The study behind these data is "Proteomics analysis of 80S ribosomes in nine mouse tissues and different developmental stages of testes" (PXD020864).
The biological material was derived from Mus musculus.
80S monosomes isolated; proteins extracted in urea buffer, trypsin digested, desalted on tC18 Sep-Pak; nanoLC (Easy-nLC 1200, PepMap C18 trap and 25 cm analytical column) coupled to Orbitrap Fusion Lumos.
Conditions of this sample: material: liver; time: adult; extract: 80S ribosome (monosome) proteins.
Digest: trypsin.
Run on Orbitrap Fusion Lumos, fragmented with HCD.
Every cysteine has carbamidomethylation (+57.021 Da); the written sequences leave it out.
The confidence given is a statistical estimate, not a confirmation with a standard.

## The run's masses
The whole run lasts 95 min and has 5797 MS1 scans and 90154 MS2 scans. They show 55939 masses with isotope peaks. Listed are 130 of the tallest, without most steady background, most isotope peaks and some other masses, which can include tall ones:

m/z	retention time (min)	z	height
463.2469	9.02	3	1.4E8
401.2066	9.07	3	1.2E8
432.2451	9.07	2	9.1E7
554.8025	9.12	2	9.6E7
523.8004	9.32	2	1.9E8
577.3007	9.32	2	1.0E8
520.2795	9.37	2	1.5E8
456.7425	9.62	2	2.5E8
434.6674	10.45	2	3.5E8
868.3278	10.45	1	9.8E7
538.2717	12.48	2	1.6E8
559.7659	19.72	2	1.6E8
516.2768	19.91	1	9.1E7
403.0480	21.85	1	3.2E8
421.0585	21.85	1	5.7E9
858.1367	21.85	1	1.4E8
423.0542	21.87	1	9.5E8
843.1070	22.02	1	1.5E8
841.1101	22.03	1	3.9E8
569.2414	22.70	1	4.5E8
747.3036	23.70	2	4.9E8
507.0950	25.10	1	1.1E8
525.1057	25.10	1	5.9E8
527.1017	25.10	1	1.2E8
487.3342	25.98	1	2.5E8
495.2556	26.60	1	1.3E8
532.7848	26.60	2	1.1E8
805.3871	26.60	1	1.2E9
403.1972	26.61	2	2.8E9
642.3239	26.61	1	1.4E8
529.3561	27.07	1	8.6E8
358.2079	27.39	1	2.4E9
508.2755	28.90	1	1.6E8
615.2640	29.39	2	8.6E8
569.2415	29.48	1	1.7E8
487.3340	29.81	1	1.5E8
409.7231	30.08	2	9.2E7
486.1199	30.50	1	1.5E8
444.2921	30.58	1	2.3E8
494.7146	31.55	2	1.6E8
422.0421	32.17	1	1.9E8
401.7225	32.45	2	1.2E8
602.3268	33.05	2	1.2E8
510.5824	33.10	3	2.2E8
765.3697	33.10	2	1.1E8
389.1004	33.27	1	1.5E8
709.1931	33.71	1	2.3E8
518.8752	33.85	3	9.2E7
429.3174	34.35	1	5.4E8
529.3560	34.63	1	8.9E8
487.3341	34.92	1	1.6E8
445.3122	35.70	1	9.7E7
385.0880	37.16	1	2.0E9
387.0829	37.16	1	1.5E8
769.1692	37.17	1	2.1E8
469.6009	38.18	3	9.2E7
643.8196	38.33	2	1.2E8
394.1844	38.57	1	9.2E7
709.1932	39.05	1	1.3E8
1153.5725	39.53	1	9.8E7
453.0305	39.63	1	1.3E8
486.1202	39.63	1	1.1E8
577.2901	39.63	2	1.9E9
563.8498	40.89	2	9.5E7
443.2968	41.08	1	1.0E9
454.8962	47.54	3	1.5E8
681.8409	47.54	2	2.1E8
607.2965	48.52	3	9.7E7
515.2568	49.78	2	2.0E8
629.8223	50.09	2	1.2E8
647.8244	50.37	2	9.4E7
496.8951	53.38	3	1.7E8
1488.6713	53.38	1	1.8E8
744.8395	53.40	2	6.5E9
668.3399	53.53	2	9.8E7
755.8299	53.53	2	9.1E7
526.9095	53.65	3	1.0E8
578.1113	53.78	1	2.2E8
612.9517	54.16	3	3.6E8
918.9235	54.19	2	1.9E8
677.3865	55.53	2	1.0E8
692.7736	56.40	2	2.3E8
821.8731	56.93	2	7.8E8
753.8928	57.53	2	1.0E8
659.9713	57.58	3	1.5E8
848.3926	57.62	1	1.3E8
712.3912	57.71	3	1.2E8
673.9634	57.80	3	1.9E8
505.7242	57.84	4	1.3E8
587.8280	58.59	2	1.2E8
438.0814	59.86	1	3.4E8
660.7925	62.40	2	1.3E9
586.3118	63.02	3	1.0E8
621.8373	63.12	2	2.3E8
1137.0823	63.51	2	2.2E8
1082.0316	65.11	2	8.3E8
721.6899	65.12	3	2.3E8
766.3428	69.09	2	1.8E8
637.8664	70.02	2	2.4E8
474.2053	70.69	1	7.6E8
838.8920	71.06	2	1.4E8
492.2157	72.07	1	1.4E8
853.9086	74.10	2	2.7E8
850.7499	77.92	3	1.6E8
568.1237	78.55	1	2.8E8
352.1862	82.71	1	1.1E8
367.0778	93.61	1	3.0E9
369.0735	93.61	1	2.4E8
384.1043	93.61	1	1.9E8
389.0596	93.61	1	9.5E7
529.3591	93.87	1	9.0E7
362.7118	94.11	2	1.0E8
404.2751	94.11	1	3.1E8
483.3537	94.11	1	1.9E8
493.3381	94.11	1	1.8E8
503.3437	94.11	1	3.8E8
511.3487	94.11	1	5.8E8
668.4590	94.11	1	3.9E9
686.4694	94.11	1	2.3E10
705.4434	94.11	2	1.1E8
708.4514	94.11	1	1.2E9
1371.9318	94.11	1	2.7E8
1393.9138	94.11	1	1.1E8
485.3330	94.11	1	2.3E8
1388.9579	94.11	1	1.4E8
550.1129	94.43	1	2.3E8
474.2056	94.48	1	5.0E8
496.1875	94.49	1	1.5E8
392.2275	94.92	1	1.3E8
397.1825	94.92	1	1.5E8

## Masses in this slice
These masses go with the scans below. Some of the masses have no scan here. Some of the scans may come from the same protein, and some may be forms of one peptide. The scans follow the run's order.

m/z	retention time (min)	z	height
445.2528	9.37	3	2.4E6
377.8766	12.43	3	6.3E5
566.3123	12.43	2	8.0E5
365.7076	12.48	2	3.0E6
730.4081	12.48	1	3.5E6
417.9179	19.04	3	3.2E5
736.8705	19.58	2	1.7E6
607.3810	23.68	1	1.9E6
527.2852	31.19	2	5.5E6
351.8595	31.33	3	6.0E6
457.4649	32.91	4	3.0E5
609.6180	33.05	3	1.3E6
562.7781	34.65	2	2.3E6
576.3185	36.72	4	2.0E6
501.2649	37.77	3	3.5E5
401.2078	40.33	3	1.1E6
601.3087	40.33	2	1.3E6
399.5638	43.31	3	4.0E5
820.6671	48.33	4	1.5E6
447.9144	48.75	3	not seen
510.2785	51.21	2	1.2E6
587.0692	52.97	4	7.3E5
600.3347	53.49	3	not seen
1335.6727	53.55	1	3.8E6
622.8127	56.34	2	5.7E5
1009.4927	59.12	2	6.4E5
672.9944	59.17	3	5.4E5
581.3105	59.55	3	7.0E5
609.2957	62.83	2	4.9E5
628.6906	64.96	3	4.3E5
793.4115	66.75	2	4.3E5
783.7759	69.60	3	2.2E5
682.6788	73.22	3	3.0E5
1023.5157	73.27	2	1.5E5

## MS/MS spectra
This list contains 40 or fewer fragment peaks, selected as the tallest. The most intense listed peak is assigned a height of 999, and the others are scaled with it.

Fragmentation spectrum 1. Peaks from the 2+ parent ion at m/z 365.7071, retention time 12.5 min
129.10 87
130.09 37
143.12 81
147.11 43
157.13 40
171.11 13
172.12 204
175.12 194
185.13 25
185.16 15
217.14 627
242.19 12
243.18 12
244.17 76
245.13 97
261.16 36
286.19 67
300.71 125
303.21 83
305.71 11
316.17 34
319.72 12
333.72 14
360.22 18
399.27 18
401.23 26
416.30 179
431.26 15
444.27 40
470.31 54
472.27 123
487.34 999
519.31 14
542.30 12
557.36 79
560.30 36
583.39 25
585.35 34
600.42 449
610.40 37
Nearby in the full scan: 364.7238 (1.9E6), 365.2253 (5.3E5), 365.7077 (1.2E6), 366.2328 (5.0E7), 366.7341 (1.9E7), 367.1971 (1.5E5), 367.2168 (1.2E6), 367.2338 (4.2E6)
Assignments:
mz,ion
129.10,y1-H2O
143.12,a2
147.11,y1
130.09,y1-NH3
560.30,y6
261.16,y3
360.22,y4
431.26,y5
171.11,b2
542.30,y6-H2O
Shortlist:
- GIEAVGGK 90%
Protein: Cytochrome b-c1 complex subunit 2, mitochondrial (Uqcrc2, Q9DB77)

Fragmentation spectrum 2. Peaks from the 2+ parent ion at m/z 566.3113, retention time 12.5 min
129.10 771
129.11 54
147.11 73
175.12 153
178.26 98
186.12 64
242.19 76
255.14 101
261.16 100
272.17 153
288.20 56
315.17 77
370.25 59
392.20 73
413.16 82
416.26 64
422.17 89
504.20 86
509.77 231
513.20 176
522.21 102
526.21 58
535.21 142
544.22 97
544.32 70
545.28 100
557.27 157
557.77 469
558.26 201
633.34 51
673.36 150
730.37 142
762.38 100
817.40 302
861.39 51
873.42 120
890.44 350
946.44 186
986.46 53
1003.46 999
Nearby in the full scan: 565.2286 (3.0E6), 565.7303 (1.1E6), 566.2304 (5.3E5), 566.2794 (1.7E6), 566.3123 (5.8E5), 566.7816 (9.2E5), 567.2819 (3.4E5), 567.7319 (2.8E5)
Assignments:
mz,ion
129.10,y1-H2O
890.44,y7
509.77,y8^2
873.42,y7-NH3
261.16,y2
762.38,y6
242.19,b2
392.20,y3
147.11,y1
370.25,b3
633.34,y5
Shortlist:
- IKQEQLMNK 99%
Protein: Small ribosomal subunit protein uS15m (Mrps15, Q9DC71)

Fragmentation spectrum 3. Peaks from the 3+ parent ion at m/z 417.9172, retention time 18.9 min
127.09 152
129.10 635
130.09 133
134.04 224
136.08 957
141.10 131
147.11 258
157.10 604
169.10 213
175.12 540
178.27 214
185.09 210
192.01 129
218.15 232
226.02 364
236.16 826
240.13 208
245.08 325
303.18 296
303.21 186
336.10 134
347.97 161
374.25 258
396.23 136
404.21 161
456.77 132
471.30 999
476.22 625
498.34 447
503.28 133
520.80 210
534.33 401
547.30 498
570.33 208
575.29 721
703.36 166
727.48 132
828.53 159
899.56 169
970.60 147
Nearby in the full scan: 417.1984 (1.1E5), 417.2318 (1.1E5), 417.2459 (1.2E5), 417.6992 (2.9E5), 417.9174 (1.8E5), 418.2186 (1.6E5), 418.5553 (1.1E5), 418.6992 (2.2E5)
Assignments:
mz,ion
157.10,a2
175.12,y1
498.34,y4
534.33,y10^2
185.09,b2
240.13,PAA internal
899.56,y8
828.53,y7
970.60,y9
727.48,y6
Shortlist:
- SPPAATTKPLLR 99%
Protein: Membrane progesterone receptor epsilon (Paqr9, Q6TCG2)

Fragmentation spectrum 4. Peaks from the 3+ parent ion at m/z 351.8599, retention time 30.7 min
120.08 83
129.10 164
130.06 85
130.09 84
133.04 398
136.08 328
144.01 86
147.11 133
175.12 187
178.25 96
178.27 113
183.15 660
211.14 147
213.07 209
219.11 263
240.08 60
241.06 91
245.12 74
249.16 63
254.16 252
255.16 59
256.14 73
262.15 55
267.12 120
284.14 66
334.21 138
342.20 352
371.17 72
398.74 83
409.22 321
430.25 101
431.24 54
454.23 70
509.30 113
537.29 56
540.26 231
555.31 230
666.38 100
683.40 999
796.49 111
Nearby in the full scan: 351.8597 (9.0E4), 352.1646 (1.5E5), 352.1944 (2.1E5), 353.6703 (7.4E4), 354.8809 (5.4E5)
Assignments:
mz,ion
683.40,y5
133.04,a1
342.20,y5^2
129.10,y1-H2O
147.11,y1
796.49,y6
430.25,y3
666.38,y5-NH3
130.09,y1-NH3
398.74,y6^2
371.17,b3
454.23,b7^2
240.08,b2-H2O
537.29,PRPW internal
Shortlist:
- CPLPRPWK 99%
Protein: Fructose-bisphosphate aldolase B (Aldob, Q91Y97)

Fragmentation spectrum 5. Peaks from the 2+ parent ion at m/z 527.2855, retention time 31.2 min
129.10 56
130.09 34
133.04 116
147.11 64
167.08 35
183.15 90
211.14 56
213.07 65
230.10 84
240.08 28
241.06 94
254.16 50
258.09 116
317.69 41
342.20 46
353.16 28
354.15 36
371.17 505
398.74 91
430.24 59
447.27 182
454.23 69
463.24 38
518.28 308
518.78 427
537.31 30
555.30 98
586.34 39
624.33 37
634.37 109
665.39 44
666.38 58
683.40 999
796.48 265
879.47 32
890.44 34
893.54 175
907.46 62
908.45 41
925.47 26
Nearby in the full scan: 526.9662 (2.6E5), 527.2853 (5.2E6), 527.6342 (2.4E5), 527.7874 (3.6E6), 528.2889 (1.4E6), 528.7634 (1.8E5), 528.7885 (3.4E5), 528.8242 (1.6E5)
Same neutral mass as scan 4, at another charge. Recurring here: that scan's b3, b7^2, y1, y3, y5, y5^2, y6 and y6^2.
Assignments:
mz,ion
683.40,y5
371.17,b3
518.78,p-NH3^2
518.28,p-H2O^2
796.48,y6
447.27,y7^2
893.54,y7
133.04,a1
258.09,b2
398.74,y6^2
183.15,PL-CO internal
230.10,a2
454.23,b7^2
147.11,y1
907.46,b7
430.24,y3
666.38,y5-NH3
129.10,y1-H2O
211.14,PL internal
254.16,PR internal
342.20,y5^2
586.34,y4
624.33,b5
890.44,b7-NH3
130.09,y1-NH3
879.47,a7
240.08,b2-H2O
353.16,b3-H2O
Shortlist:
- CPLPRPWK 99%
Protein: Fructose-bisphosphate aldolase B (Aldob, Q91Y97)

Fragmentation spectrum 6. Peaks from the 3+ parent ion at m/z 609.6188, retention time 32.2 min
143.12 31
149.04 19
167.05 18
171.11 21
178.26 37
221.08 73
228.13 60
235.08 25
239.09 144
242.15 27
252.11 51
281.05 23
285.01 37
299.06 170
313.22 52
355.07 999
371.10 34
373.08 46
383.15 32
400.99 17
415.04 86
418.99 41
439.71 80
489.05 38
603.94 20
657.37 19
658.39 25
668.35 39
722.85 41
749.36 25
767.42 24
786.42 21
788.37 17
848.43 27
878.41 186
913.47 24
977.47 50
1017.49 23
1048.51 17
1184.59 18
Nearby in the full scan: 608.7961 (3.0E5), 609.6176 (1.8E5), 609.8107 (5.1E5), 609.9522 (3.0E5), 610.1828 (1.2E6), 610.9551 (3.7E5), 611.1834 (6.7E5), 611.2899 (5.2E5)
Assignments:
mz,ion
252.11,b2
722.85,y12^2
668.35,y5
383.15,b3
235.08,b2-NH3
767.42,y6
603.94,p-NH3^3
1184.59,y10
788.37,y13^2
Shortlist:
- NHMPYTNAMVHEVQR 90%
Protein: Cytochrome P450 2C40 (Cyp2c40, P56657)

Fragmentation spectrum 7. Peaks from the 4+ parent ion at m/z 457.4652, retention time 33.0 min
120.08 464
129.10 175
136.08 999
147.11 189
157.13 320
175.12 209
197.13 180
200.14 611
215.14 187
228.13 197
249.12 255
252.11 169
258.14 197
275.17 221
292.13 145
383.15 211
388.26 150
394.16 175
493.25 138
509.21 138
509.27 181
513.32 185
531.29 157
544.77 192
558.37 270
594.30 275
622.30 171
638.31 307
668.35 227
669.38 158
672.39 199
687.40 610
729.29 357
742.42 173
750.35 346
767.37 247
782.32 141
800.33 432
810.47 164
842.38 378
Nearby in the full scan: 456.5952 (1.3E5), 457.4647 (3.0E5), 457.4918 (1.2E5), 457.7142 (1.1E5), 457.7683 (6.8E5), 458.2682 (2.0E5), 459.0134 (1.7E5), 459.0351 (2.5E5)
The same neutral mass as scan 6, at another charge. Recurring here: that scan's b2, b3 and y5.
Assignments:
mz,ion
136.08,Y immonium
668.35,y5
383.15,b3
175.12,y1
252.11,b2
531.29,y4
Shortlist:
- NHMPYTNAMVHEVQR 90%
Protein: Cytochrome P450 2C40 (Cyp2c40, P56657)

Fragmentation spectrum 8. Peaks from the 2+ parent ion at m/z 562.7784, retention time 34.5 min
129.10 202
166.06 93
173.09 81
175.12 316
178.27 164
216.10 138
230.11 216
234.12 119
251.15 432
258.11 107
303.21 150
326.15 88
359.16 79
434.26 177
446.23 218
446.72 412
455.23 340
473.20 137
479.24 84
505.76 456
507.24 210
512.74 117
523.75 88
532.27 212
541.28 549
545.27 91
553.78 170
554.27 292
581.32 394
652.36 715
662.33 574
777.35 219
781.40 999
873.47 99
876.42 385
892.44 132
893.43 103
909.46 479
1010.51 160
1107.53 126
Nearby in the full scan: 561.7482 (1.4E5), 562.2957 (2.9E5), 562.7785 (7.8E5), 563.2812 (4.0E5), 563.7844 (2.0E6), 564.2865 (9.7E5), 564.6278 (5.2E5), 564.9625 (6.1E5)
Assignments:
mz,ion
781.40,y6
652.36,y5
909.46,y7
505.76,y8^2
446.72,y7-NH3^2
581.32,y4
455.23,y7^2
175.12,y1
554.27,p-NH3^2
446.23,y7-H2O^2
230.11,TQ internal
434.26,y3
553.78,p-H2O^2
1010.51,y8
303.21,y2
216.10,b2
473.20,b4
892.44,y7-NH3
258.11,QE internal
326.15,b3-H2O
359.16,TQE internal
Shortlist:
- (carb)-ATQEAFMKR 85%
Protein: Fructose-bisphosphate aldolase B (Aldob, Q91Y97)

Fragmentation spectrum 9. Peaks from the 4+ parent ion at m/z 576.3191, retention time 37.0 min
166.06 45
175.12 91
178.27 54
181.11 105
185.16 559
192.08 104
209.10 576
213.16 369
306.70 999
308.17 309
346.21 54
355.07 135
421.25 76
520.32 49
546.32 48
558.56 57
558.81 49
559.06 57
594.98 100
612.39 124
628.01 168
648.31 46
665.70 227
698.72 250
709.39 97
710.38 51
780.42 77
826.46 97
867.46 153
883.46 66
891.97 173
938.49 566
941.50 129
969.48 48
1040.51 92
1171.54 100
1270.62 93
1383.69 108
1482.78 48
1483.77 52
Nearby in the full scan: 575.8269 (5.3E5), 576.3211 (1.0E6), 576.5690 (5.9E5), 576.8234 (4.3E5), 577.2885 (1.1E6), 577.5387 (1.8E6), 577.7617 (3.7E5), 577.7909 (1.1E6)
Assignments:
mz,ion
306.70,y5^2
209.10,b2
308.17,b3
698.72,y19^3
665.70,y18^3
891.97,y16^2
628.01,y17^3
941.50,y17^2
612.39,y5
181.11,a2
594.98,y16^3
826.46,y15^2
175.12,y1
421.25,b4
883.46,y16-NH3^2
559.06,y20^4 M+2
558.56,y20^4
558.81,y20^4 M+1
520.32,b5
Shortlist:
- AHVIVMAATNRPNSIDPALRR 90%
Protein: Transitional endoplasmic reticulum ATPase (Vcp, Q01853)
Further peaks fit a co-eluting peptide: LVASAYSIAQK/2 at m/z 575.82, with b2 213.16, y3 346.21, y5 546.32, y6 709.39, y7 780.42, y8 867.46, y9 938.49

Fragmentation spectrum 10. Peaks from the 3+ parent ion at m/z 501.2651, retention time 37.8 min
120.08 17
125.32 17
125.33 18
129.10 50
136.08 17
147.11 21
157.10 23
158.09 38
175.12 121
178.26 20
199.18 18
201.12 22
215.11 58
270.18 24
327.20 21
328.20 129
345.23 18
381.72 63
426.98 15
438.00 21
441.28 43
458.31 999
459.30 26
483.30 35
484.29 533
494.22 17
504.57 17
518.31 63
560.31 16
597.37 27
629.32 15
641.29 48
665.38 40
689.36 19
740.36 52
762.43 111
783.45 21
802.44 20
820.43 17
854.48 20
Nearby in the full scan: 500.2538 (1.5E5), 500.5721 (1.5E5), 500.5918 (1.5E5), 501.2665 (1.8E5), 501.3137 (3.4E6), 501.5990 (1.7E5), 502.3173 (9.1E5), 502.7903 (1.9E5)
Assignments:
mz,ion
175.12,y1
762.43,y7
518.31,y5
381.72,y7^2
740.36,b6
641.29,b5
665.38,y6
158.09,y1-NH3
494.22,b4
136.08,Y immonium
120.08,F immonium
Shortlist:
- KSDYFVPFSAGKR 99%
Protein: Cytochrome P450 2C40 (Cyp2c40, P56657)

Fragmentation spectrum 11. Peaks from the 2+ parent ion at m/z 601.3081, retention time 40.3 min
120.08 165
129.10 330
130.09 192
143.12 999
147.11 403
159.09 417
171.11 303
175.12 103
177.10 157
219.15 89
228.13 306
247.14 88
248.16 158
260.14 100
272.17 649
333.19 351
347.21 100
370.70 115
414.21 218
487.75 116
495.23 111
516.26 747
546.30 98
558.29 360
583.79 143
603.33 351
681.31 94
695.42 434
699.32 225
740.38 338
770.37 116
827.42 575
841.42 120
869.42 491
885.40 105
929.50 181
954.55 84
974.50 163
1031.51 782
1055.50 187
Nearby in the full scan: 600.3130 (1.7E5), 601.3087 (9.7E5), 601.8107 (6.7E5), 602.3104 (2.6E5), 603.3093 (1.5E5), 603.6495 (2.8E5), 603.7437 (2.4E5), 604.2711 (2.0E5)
Assignments:
mz,ion
143.12,a2
1031.51,y9
516.26,y9^2
827.42,y7
869.42,b9
159.09,W immonium
147.11,y1
603.33,y5
333.19,y2
740.38,y6
129.10,y1-H2O
228.13,b3
171.11,b2
414.21,y7^2
130.09,y1-NH3
1055.50,b10
120.08,F immonium
974.50,y8
487.75,y8^2
770.37,b8
370.70,y6^2
546.30,y4
Shortlist:
- GIGFSHGNVWK 99%
Protein: Cytochrome P450 2C40 (Cyp2c40, P56657)

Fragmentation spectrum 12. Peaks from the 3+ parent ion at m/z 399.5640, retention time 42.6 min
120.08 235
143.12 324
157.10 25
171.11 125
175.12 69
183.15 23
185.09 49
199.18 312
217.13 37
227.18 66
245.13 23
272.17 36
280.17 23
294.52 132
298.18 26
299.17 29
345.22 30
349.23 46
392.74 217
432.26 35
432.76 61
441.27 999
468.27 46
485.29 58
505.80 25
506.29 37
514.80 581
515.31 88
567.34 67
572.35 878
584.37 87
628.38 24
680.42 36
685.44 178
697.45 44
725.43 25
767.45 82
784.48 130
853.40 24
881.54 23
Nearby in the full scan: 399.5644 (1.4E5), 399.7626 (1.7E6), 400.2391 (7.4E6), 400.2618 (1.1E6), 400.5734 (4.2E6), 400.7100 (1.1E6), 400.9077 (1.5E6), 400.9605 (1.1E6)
Assignments:
mz,ion
392.74,y6^2
784.48,y6
584.37,y4
767.45,y6-NH3
175.12,y1
567.34,y4-NH3
349.23,y5^2
697.45,y5
680.42,y5-NH3
272.17,y2
Shortlist:
- QEPGSLRRPR as its M+1 isotope 85%
Protein: Delta-type opioid receptor (Oprd1, P32300)

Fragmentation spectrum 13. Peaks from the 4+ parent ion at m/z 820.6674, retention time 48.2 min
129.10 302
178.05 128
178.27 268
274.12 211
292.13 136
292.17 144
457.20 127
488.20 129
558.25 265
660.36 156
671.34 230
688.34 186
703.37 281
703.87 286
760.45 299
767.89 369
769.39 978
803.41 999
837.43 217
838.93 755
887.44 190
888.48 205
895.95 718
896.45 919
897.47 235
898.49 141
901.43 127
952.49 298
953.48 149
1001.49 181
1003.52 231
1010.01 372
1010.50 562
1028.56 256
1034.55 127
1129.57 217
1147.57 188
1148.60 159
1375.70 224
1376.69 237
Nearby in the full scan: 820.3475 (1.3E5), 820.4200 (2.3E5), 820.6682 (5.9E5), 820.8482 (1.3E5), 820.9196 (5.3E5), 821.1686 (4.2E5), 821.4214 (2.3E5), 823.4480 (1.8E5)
Assignments:
mz,ion
803.41,y16^2
769.39,y8
896.45,y18^2 M+1
838.93,y17^2
895.95,y18^2
1010.01,y20^2
767.89,y15^2
760.45,b6
952.49,y19^2
703.87,y14^2 M+1
703.37,y14^2
1376.69,b12 M+1
897.47,y9
1003.52,b8
1375.70,b12
1129.57,b10-H2O
837.43,b15^2
888.48,b7
887.44,y18-NH3^2
1147.57,b10
688.34,b12^2
1001.49,y20-NH3^2
292.13,YQ internal
1034.55,y10
Shortlist:
- KIYQNIQDGSLDLNAAESGVQHKPSAPQGGR as its M+1 isotope 85%
Protein: Ras-related protein Rab-14 (Rab14, Q91V41)

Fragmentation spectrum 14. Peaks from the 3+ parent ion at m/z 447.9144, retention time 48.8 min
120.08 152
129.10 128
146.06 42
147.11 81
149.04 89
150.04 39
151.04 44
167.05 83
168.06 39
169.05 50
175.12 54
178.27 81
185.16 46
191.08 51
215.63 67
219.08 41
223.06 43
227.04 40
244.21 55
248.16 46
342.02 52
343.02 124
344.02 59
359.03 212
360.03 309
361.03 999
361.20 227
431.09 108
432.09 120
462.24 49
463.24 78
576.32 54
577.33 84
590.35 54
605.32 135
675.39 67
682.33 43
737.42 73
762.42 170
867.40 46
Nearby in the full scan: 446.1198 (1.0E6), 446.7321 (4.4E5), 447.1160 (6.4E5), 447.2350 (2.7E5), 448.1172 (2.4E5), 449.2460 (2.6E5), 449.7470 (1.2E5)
Assignments:
mz,ion
361.20,b3
120.08,F immonium
605.32,b5
129.10,y1-H2O
577.33,a5
147.11,y1
737.42,y6
590.35,y5
248.16,y2
867.40,b7
Shortlist:
- GRFPFFDKVTK 99%
Protein: a variant or close relative of Cytochrome P450 2C40 (Cyp2c40, P56657)

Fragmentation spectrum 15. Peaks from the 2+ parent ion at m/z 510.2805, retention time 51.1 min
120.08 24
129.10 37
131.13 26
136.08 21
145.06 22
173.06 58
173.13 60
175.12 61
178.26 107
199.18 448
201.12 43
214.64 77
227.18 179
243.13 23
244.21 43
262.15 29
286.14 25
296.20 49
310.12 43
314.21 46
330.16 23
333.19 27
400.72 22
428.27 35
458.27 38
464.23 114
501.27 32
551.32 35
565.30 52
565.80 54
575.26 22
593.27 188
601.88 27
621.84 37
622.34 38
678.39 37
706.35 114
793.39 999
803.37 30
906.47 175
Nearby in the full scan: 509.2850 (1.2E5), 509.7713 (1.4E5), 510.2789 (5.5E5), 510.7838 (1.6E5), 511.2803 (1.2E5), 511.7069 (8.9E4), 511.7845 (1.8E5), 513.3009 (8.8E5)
Assignments:
mz,ion
793.39,y7
199.18,a2
593.27,y5
227.18,b2
906.47,y8
464.23,y4
706.35,y6
175.12,y1
173.13,LS-CO internal
296.20,b3-H2O
314.21,b3
201.12,LS internal
501.27,p-H2O^2
262.15,y2
333.19,y3
330.16,SLE internal
243.13,LE internal
575.26,y5-H2O
Shortlist:
- ILSLEMASR 99%
Protein: Small ribosomal subunit protein uS15m (Mrps15, Q9DC71)

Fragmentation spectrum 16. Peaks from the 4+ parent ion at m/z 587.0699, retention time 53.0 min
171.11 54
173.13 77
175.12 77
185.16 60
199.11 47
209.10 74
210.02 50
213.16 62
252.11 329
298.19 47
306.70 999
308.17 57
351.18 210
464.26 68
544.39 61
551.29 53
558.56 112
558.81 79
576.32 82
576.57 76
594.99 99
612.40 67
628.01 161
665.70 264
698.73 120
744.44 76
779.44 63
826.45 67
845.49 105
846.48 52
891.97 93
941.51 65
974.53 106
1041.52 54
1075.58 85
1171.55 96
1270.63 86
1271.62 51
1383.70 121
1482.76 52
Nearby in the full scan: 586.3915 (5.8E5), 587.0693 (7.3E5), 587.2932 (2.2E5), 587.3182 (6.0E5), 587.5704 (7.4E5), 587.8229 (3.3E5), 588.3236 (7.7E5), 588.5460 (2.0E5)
Assignments:
mz,ion
306.70,y5^2
252.11,b2
665.70,y18^3
351.18,b3
628.01,y17^3
698.73,y19^3
558.56,y20^4
594.99,y16^3
891.97,y16^2
558.81,y20^4 M+1
175.12,y1
464.26,b4
826.45,y15^2
612.40,y5
941.51,y17^2
213.16,VI internal
185.16,VI-CO internal
298.19,y5-NH3^2
Shortlist:
- (carb)-AHVIVMAATNRPNSIDPALRR 40%
Protein: Transitional endoplasmic reticulum ATPase (Vcp, Q01853), if the peptide is right

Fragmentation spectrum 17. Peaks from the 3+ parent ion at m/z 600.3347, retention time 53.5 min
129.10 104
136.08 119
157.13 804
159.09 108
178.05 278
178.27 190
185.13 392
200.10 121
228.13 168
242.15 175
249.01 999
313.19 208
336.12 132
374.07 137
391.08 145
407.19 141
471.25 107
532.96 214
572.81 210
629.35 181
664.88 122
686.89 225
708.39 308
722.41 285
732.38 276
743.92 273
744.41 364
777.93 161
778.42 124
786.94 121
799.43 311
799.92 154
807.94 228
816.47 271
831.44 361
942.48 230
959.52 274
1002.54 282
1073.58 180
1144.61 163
Assignments:
mz,ion
157.13,a2
185.13,b2
744.41,y15^2 M+1
799.43,y8-NH3
708.39,y14^2
1002.54,y9
743.92,y15^2
816.47,y8
807.94,y16^2
572.81,y11^2
313.19,b3
629.35,y12^2
1073.58,y10
242.15,LQ internal
1144.61,y11
664.88,y13^2
200.10,QA internal
159.09,W immonium
471.25,b5
129.10,y1-H2O
Shortlist:
- ALQASALAAWGGKAANK(carb)K 45%
- ALQASALAAWGGK(carb)AANKK 35%
These differ only in where the modification sits.
Protein: Fructose-bisphosphate aldolase B (Aldob, Q91Y97), if the peptide is right

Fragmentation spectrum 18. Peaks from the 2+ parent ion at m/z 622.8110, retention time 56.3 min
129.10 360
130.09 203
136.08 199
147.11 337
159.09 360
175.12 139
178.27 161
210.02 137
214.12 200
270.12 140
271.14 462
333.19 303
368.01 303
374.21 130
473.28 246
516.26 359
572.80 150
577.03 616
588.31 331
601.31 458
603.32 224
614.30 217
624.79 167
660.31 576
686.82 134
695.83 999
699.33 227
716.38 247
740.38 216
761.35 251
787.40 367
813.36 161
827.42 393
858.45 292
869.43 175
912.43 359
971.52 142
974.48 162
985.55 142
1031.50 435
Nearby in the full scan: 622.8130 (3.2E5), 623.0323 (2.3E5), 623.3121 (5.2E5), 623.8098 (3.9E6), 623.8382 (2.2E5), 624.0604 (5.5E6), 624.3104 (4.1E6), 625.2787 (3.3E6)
Relative to scan 11, the neutral mass is about 43.01 Da heavier. The peaks in common include scan 11's y1, y2, y5, y6, y7, y8, y9 and y9^2. Moved by the same mass: that scan's b2 to 214.12, b3 to 271.14, b8 to 813.36, b9 to 912.43.
Assignments:
mz,ion
271.14,b3
1031.50,y9
827.42,y7
129.10,y1-H2O
159.09,W immonium
912.43,b9
516.26,y9^2
147.11,y1
333.19,y2
699.33,b7
603.32,y5
614.30,p-NH3^2
740.38,y6
130.09,y1-NH3
214.12,b2
974.48,y8
813.36,b8
572.80,y10^2
Shortlist:
- (carb)-GIGFSHGNVWK 85%
Protein: Cytochrome P450 2C40 (Cyp2c40, P56657)

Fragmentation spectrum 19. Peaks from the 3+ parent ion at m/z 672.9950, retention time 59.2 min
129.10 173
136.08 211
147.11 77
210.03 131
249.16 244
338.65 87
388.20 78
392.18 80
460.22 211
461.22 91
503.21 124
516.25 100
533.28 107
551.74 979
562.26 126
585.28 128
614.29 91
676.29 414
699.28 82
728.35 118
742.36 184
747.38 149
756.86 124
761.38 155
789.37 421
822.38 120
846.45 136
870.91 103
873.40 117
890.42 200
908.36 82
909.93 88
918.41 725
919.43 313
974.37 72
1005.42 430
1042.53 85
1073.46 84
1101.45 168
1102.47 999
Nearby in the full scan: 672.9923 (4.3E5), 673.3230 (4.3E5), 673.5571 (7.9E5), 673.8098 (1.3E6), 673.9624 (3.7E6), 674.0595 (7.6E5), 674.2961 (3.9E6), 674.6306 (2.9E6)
Assignments:
mz,ion
249.16,a2
136.08,Y immonium
129.10,y1-H2O
585.28,y10-H2O^2
756.86,y14^2
728.35,y13^2
870.91,y16^2
614.29,y11-NH3^2
392.18,b3
147.11,y1
Shortlist:
- YIDLGPNGVVHEVTCDTK 90%
Protein: Cytochrome P450 2C40 (Cyp2c40, P56657)

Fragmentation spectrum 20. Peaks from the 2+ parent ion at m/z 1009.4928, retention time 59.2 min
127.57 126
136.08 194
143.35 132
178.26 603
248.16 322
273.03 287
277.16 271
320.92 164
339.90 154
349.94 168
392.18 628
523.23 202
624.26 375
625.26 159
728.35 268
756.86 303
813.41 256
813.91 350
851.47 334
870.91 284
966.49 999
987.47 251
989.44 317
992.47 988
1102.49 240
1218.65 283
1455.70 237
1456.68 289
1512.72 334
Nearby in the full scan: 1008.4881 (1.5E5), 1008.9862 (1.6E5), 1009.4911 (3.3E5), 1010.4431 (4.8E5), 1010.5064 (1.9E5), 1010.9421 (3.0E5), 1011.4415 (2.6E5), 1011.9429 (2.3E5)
Assignments:
mz,ion
392.18,b3
624.26,y5
813.91,y15^2 M+1
1512.72,y14
248.16,y2
989.44,y8
756.86,y14^2
870.91,y16^2
277.16,b2
728.35,y13^2
813.41,y15^2
1455.70,y13
523.23,y4
136.08,Y immonium
Shortlist:
- YIDLGPNGVVHEVTCDTK as its M+1 isotope 90%
Protein: Cytochrome P450 2C40 (Cyp2c40, P56657)

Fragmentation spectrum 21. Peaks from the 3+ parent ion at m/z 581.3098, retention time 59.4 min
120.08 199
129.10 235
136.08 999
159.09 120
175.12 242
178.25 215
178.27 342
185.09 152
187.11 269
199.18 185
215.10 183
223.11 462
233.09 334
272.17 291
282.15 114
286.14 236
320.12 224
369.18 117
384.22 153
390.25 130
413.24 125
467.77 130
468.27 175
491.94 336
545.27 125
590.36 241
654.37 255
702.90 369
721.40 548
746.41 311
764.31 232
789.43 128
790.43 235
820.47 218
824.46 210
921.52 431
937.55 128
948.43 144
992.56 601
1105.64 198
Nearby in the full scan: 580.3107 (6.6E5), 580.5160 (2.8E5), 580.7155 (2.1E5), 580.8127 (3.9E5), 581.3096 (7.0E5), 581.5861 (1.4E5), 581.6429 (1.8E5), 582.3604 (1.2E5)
Assignments:
mz,ion
136.08,Y immonium
992.56,y9
721.40,y6
223.11,a2
921.52,y8
702.90,y13^2
233.09,b2-H2O
746.41,y14^2
654.37,y12^2
175.12,y1
590.36,y5
286.14,SPT internal
320.12,b3-H2O
820.47,y7
1105.64,y10
185.09,SP internal
390.25,y3
413.24,PTTI internal
Shortlist:
- YSSPTTIATVMSLSKR 99%
Protein: Peroxisomal bifunctional enzyme (Ehhadh, Q9DBM2)

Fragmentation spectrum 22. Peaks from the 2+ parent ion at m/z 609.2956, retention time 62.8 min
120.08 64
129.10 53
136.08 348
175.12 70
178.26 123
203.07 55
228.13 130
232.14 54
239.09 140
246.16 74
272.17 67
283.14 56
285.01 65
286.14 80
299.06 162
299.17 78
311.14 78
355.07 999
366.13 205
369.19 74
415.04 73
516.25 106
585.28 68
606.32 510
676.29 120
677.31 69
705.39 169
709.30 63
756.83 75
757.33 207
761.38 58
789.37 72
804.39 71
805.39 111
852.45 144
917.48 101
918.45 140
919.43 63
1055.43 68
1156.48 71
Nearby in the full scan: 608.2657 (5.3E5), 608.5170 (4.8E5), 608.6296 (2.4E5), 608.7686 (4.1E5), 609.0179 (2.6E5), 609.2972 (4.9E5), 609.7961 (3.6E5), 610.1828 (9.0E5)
Assignments:
mz,ion
606.32,y6
136.08,Y immonium
366.13,b3
705.39,y7
852.45,y8
120.08,F immonium
203.07,b2
129.10,y1-H2O
Shortlist:
- SDYFVPFSAGK 90%
Protein: Cytochrome P450 2C40 (Cyp2c40, P56657)

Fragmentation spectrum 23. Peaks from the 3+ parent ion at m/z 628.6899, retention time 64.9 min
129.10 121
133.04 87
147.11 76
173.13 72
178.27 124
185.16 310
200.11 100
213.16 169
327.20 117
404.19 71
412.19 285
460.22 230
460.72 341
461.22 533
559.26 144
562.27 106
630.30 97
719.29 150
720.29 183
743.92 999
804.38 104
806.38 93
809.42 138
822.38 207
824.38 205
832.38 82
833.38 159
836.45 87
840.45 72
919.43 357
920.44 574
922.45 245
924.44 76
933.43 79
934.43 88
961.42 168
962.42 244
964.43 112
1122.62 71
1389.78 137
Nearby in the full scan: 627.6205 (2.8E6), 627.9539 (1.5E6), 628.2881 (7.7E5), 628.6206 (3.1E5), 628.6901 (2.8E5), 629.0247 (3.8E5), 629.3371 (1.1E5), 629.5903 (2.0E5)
Assignments:
mz,ion
743.92,y14^2
185.16,a2
213.16,b2
809.42,y7
1389.78,y13
129.10,y1-H2O
327.20,b3
836.45,y16^2
147.11,y1
1122.62,y10
Shortlist:
- VLNAPPGISLISFNDKAK 90%
Protein: Alanine--glyoxylate aminotransferase (Agxt, O35423)

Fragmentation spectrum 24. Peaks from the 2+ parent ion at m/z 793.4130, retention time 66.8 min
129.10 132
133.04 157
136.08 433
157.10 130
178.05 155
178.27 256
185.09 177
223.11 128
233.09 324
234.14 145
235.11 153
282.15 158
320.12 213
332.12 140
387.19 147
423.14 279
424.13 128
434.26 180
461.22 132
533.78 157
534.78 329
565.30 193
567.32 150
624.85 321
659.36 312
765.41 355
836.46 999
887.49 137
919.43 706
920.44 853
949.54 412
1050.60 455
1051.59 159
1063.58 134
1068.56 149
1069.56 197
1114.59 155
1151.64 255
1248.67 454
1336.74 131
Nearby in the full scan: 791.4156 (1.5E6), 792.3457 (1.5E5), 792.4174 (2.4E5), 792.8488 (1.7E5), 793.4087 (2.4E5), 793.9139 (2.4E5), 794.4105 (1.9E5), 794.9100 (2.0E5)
Relative to scan 21, the neutral mass is about 156.10 Da lighter. Moved by the same mass: scan 21's y5 to 434.26 (y4 here), y6 to 565.30 (y5 here), y8 to 765.41 (y7 here), y9 to 836.46 (y8 here), y10 to 949.54 (y9 here).
Assignments:
mz,ion
836.46,y8
1050.60,y10
1248.67,y12
136.08,Y immonium
949.54,y9
765.41,y7
233.09,b2-H2O
624.85,y12^2
659.36,y13-H2O^2
1151.64,y11
320.12,b3-H2O
565.30,y5
434.26,y4
185.09,SP internal
567.32,y11-H2O^2
387.19,SPTT internal
234.14,y2
129.10,y1-H2O
157.10,SP-CO internal
223.11,a2
Shortlist:
- YSSPTTIATVMSLSK 99%
Protein: Peroxisomal bifunctional enzyme (Ehhadh, Q9DBM2)

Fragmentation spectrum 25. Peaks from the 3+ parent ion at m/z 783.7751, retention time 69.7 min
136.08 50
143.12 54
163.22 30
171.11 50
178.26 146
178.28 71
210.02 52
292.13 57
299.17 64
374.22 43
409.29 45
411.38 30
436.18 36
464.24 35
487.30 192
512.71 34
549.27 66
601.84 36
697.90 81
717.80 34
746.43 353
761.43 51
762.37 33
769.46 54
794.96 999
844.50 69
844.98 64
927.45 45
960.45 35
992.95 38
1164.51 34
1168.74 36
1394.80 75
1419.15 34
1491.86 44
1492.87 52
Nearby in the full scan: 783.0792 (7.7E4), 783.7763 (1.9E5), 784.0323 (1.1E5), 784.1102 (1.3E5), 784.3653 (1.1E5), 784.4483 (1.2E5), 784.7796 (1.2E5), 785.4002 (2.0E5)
Assignments:
mz,ion
794.96,y15^2
746.43,y14^2
697.90,y13^2
1394.80,y13
844.50,y16^2
549.27,b5
292.13,YQ internal
769.46,y7
1492.87,y14 M+1
761.43,b7
136.08,Y immonium
1491.86,y14
436.18,b4
Shortlist:
- GSYQLLVPPPEALSKPLSVPTR 90%
Protein: Alanine--glyoxylate aminotransferase (Agxt, O35423)

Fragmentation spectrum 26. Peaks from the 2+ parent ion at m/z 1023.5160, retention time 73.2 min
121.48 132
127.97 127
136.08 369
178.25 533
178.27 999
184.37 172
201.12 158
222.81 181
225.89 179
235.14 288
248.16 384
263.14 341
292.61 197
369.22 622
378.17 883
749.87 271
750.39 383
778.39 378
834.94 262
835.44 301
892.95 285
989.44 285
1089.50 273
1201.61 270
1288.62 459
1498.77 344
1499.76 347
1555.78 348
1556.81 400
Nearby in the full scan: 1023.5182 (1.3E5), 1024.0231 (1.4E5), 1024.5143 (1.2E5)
Assignments:
mz,ion
378.17,b3
1288.62,y11
248.16,y2
778.39,y14^2
136.08,Y immonium
1555.78,y14
1499.76,y13 M+1
1498.77,y13
263.14,b2
235.14,a2
989.44,y8
749.87,y13^2
1201.61,y10
834.94,y15^2
201.12,IS internal
Shortlist:
- YVDLGPISLVHEVTCDTK 90%
Protein: a variant or close relative of Cytochrome P450 2C40 (Cyp2c40, P56657)

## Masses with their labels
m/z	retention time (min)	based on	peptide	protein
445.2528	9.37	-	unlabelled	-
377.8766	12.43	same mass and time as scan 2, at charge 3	IKQEQLMNK	Mrps15
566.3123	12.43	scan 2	IKQEQLMNK	Mrps15
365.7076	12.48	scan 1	GIEAVGGK	Uqcrc2
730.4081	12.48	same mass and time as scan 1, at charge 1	GIEAVGGK	Uqcrc2
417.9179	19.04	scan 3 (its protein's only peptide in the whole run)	SPPAATTKPLLR	Paqr9 (rests on one peptide)
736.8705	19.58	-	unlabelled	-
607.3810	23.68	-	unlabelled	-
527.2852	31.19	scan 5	CPLPRPWK	Aldob
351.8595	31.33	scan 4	CPLPRPWK	Aldob
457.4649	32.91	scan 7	NHMPYTNAMVHEVQR	Cyp2c40
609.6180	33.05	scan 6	NHMPYTNAMVHEVQR	Cyp2c40
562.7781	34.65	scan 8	(carb)-ATQEAFMKR	Aldob
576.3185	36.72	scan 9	AHVIVMAATNRPNSIDPALRR	Vcp
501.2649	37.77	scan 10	KSDYFVPFSAGKR	Cyp2c40
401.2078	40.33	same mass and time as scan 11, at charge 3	GIGFSHGNVWK	Cyp2c40
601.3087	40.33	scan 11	GIGFSHGNVWK	Cyp2c40
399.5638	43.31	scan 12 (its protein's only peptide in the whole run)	QEPGSLRRPR as its M+1 isotope	Oprd1 (rests on one peptide)
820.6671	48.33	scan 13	KIYQNIQDGSLDLNAAESGVQHKPSAPQGGR as its M+1 isotope	Rab14
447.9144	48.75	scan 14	GRFPFFDKVTK	a variant or close relative of Cyp2c40
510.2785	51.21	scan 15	ILSLEMASR	Mrps15
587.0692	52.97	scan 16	(carb)-AHVIVMAATNRPNSIDPALRR (only a guess)	Vcp, if the peptide is right
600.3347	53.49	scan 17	ALQASALAAWGGKAANK(carb)K (only a guess)	Aldob, if the peptide is right
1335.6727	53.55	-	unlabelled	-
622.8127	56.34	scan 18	(carb)-GIGFSHGNVWK	Cyp2c40
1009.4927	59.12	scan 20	YIDLGPNGVVHEVTCDTK as its M+1 isotope	Cyp2c40
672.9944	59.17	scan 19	YIDLGPNGVVHEVTCDTK	Cyp2c40
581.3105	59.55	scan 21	YSSPTTIATVMSLSKR	Ehhadh
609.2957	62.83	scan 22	SDYFVPFSAGK	Cyp2c40
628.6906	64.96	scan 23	VLNAPPGISLISFNDKAK	Agxt
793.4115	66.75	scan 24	YSSPTTIATVMSLSK	Ehhadh
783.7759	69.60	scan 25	GSYQLLVPPPEALSKPLSVPTR	Agxt
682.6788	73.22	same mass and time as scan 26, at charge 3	YVDLGPISLVHEVTCDTK	a variant or close relative of Cyp2c40
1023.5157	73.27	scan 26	YVDLGPISLVHEVTCDTK	a variant or close relative of Cyp2c40

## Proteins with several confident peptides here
- Scans 2 and 15: 2 peptides of Small ribosomal subunit protein uS15m (Mrps15, Q9DC71). These scans cover residues 93-101 and 107-115 of its 258 residues.
- Scans 4, 5 and 8: 2 peptides of Fructose-bisphosphate aldolase B (Aldob, Q91Y97). These scans cover residues 290-297 and 323-331 of its 364 residues. Scan 17 may belong here too.
- Scans 6, 7, 10, 11, 14, 18, 19, 20, 22 and 26: 7 peptides of Cytochrome P450 2C40 (Cyp2c40, P56657) or of its close relatives.
- Scans 21 and 24: 2 peptides of Peroxisomal bifunctional enzyme (Ehhadh, Q9DBM2). These scans cover residues 445-460 of its 718 residues.
- Scans 23 and 25: 2 peptides of Alanine--glyoxylate aminotransferase (Agxt, O35423). These scans cover residues 24-45 and 232-249 of its 414 residues.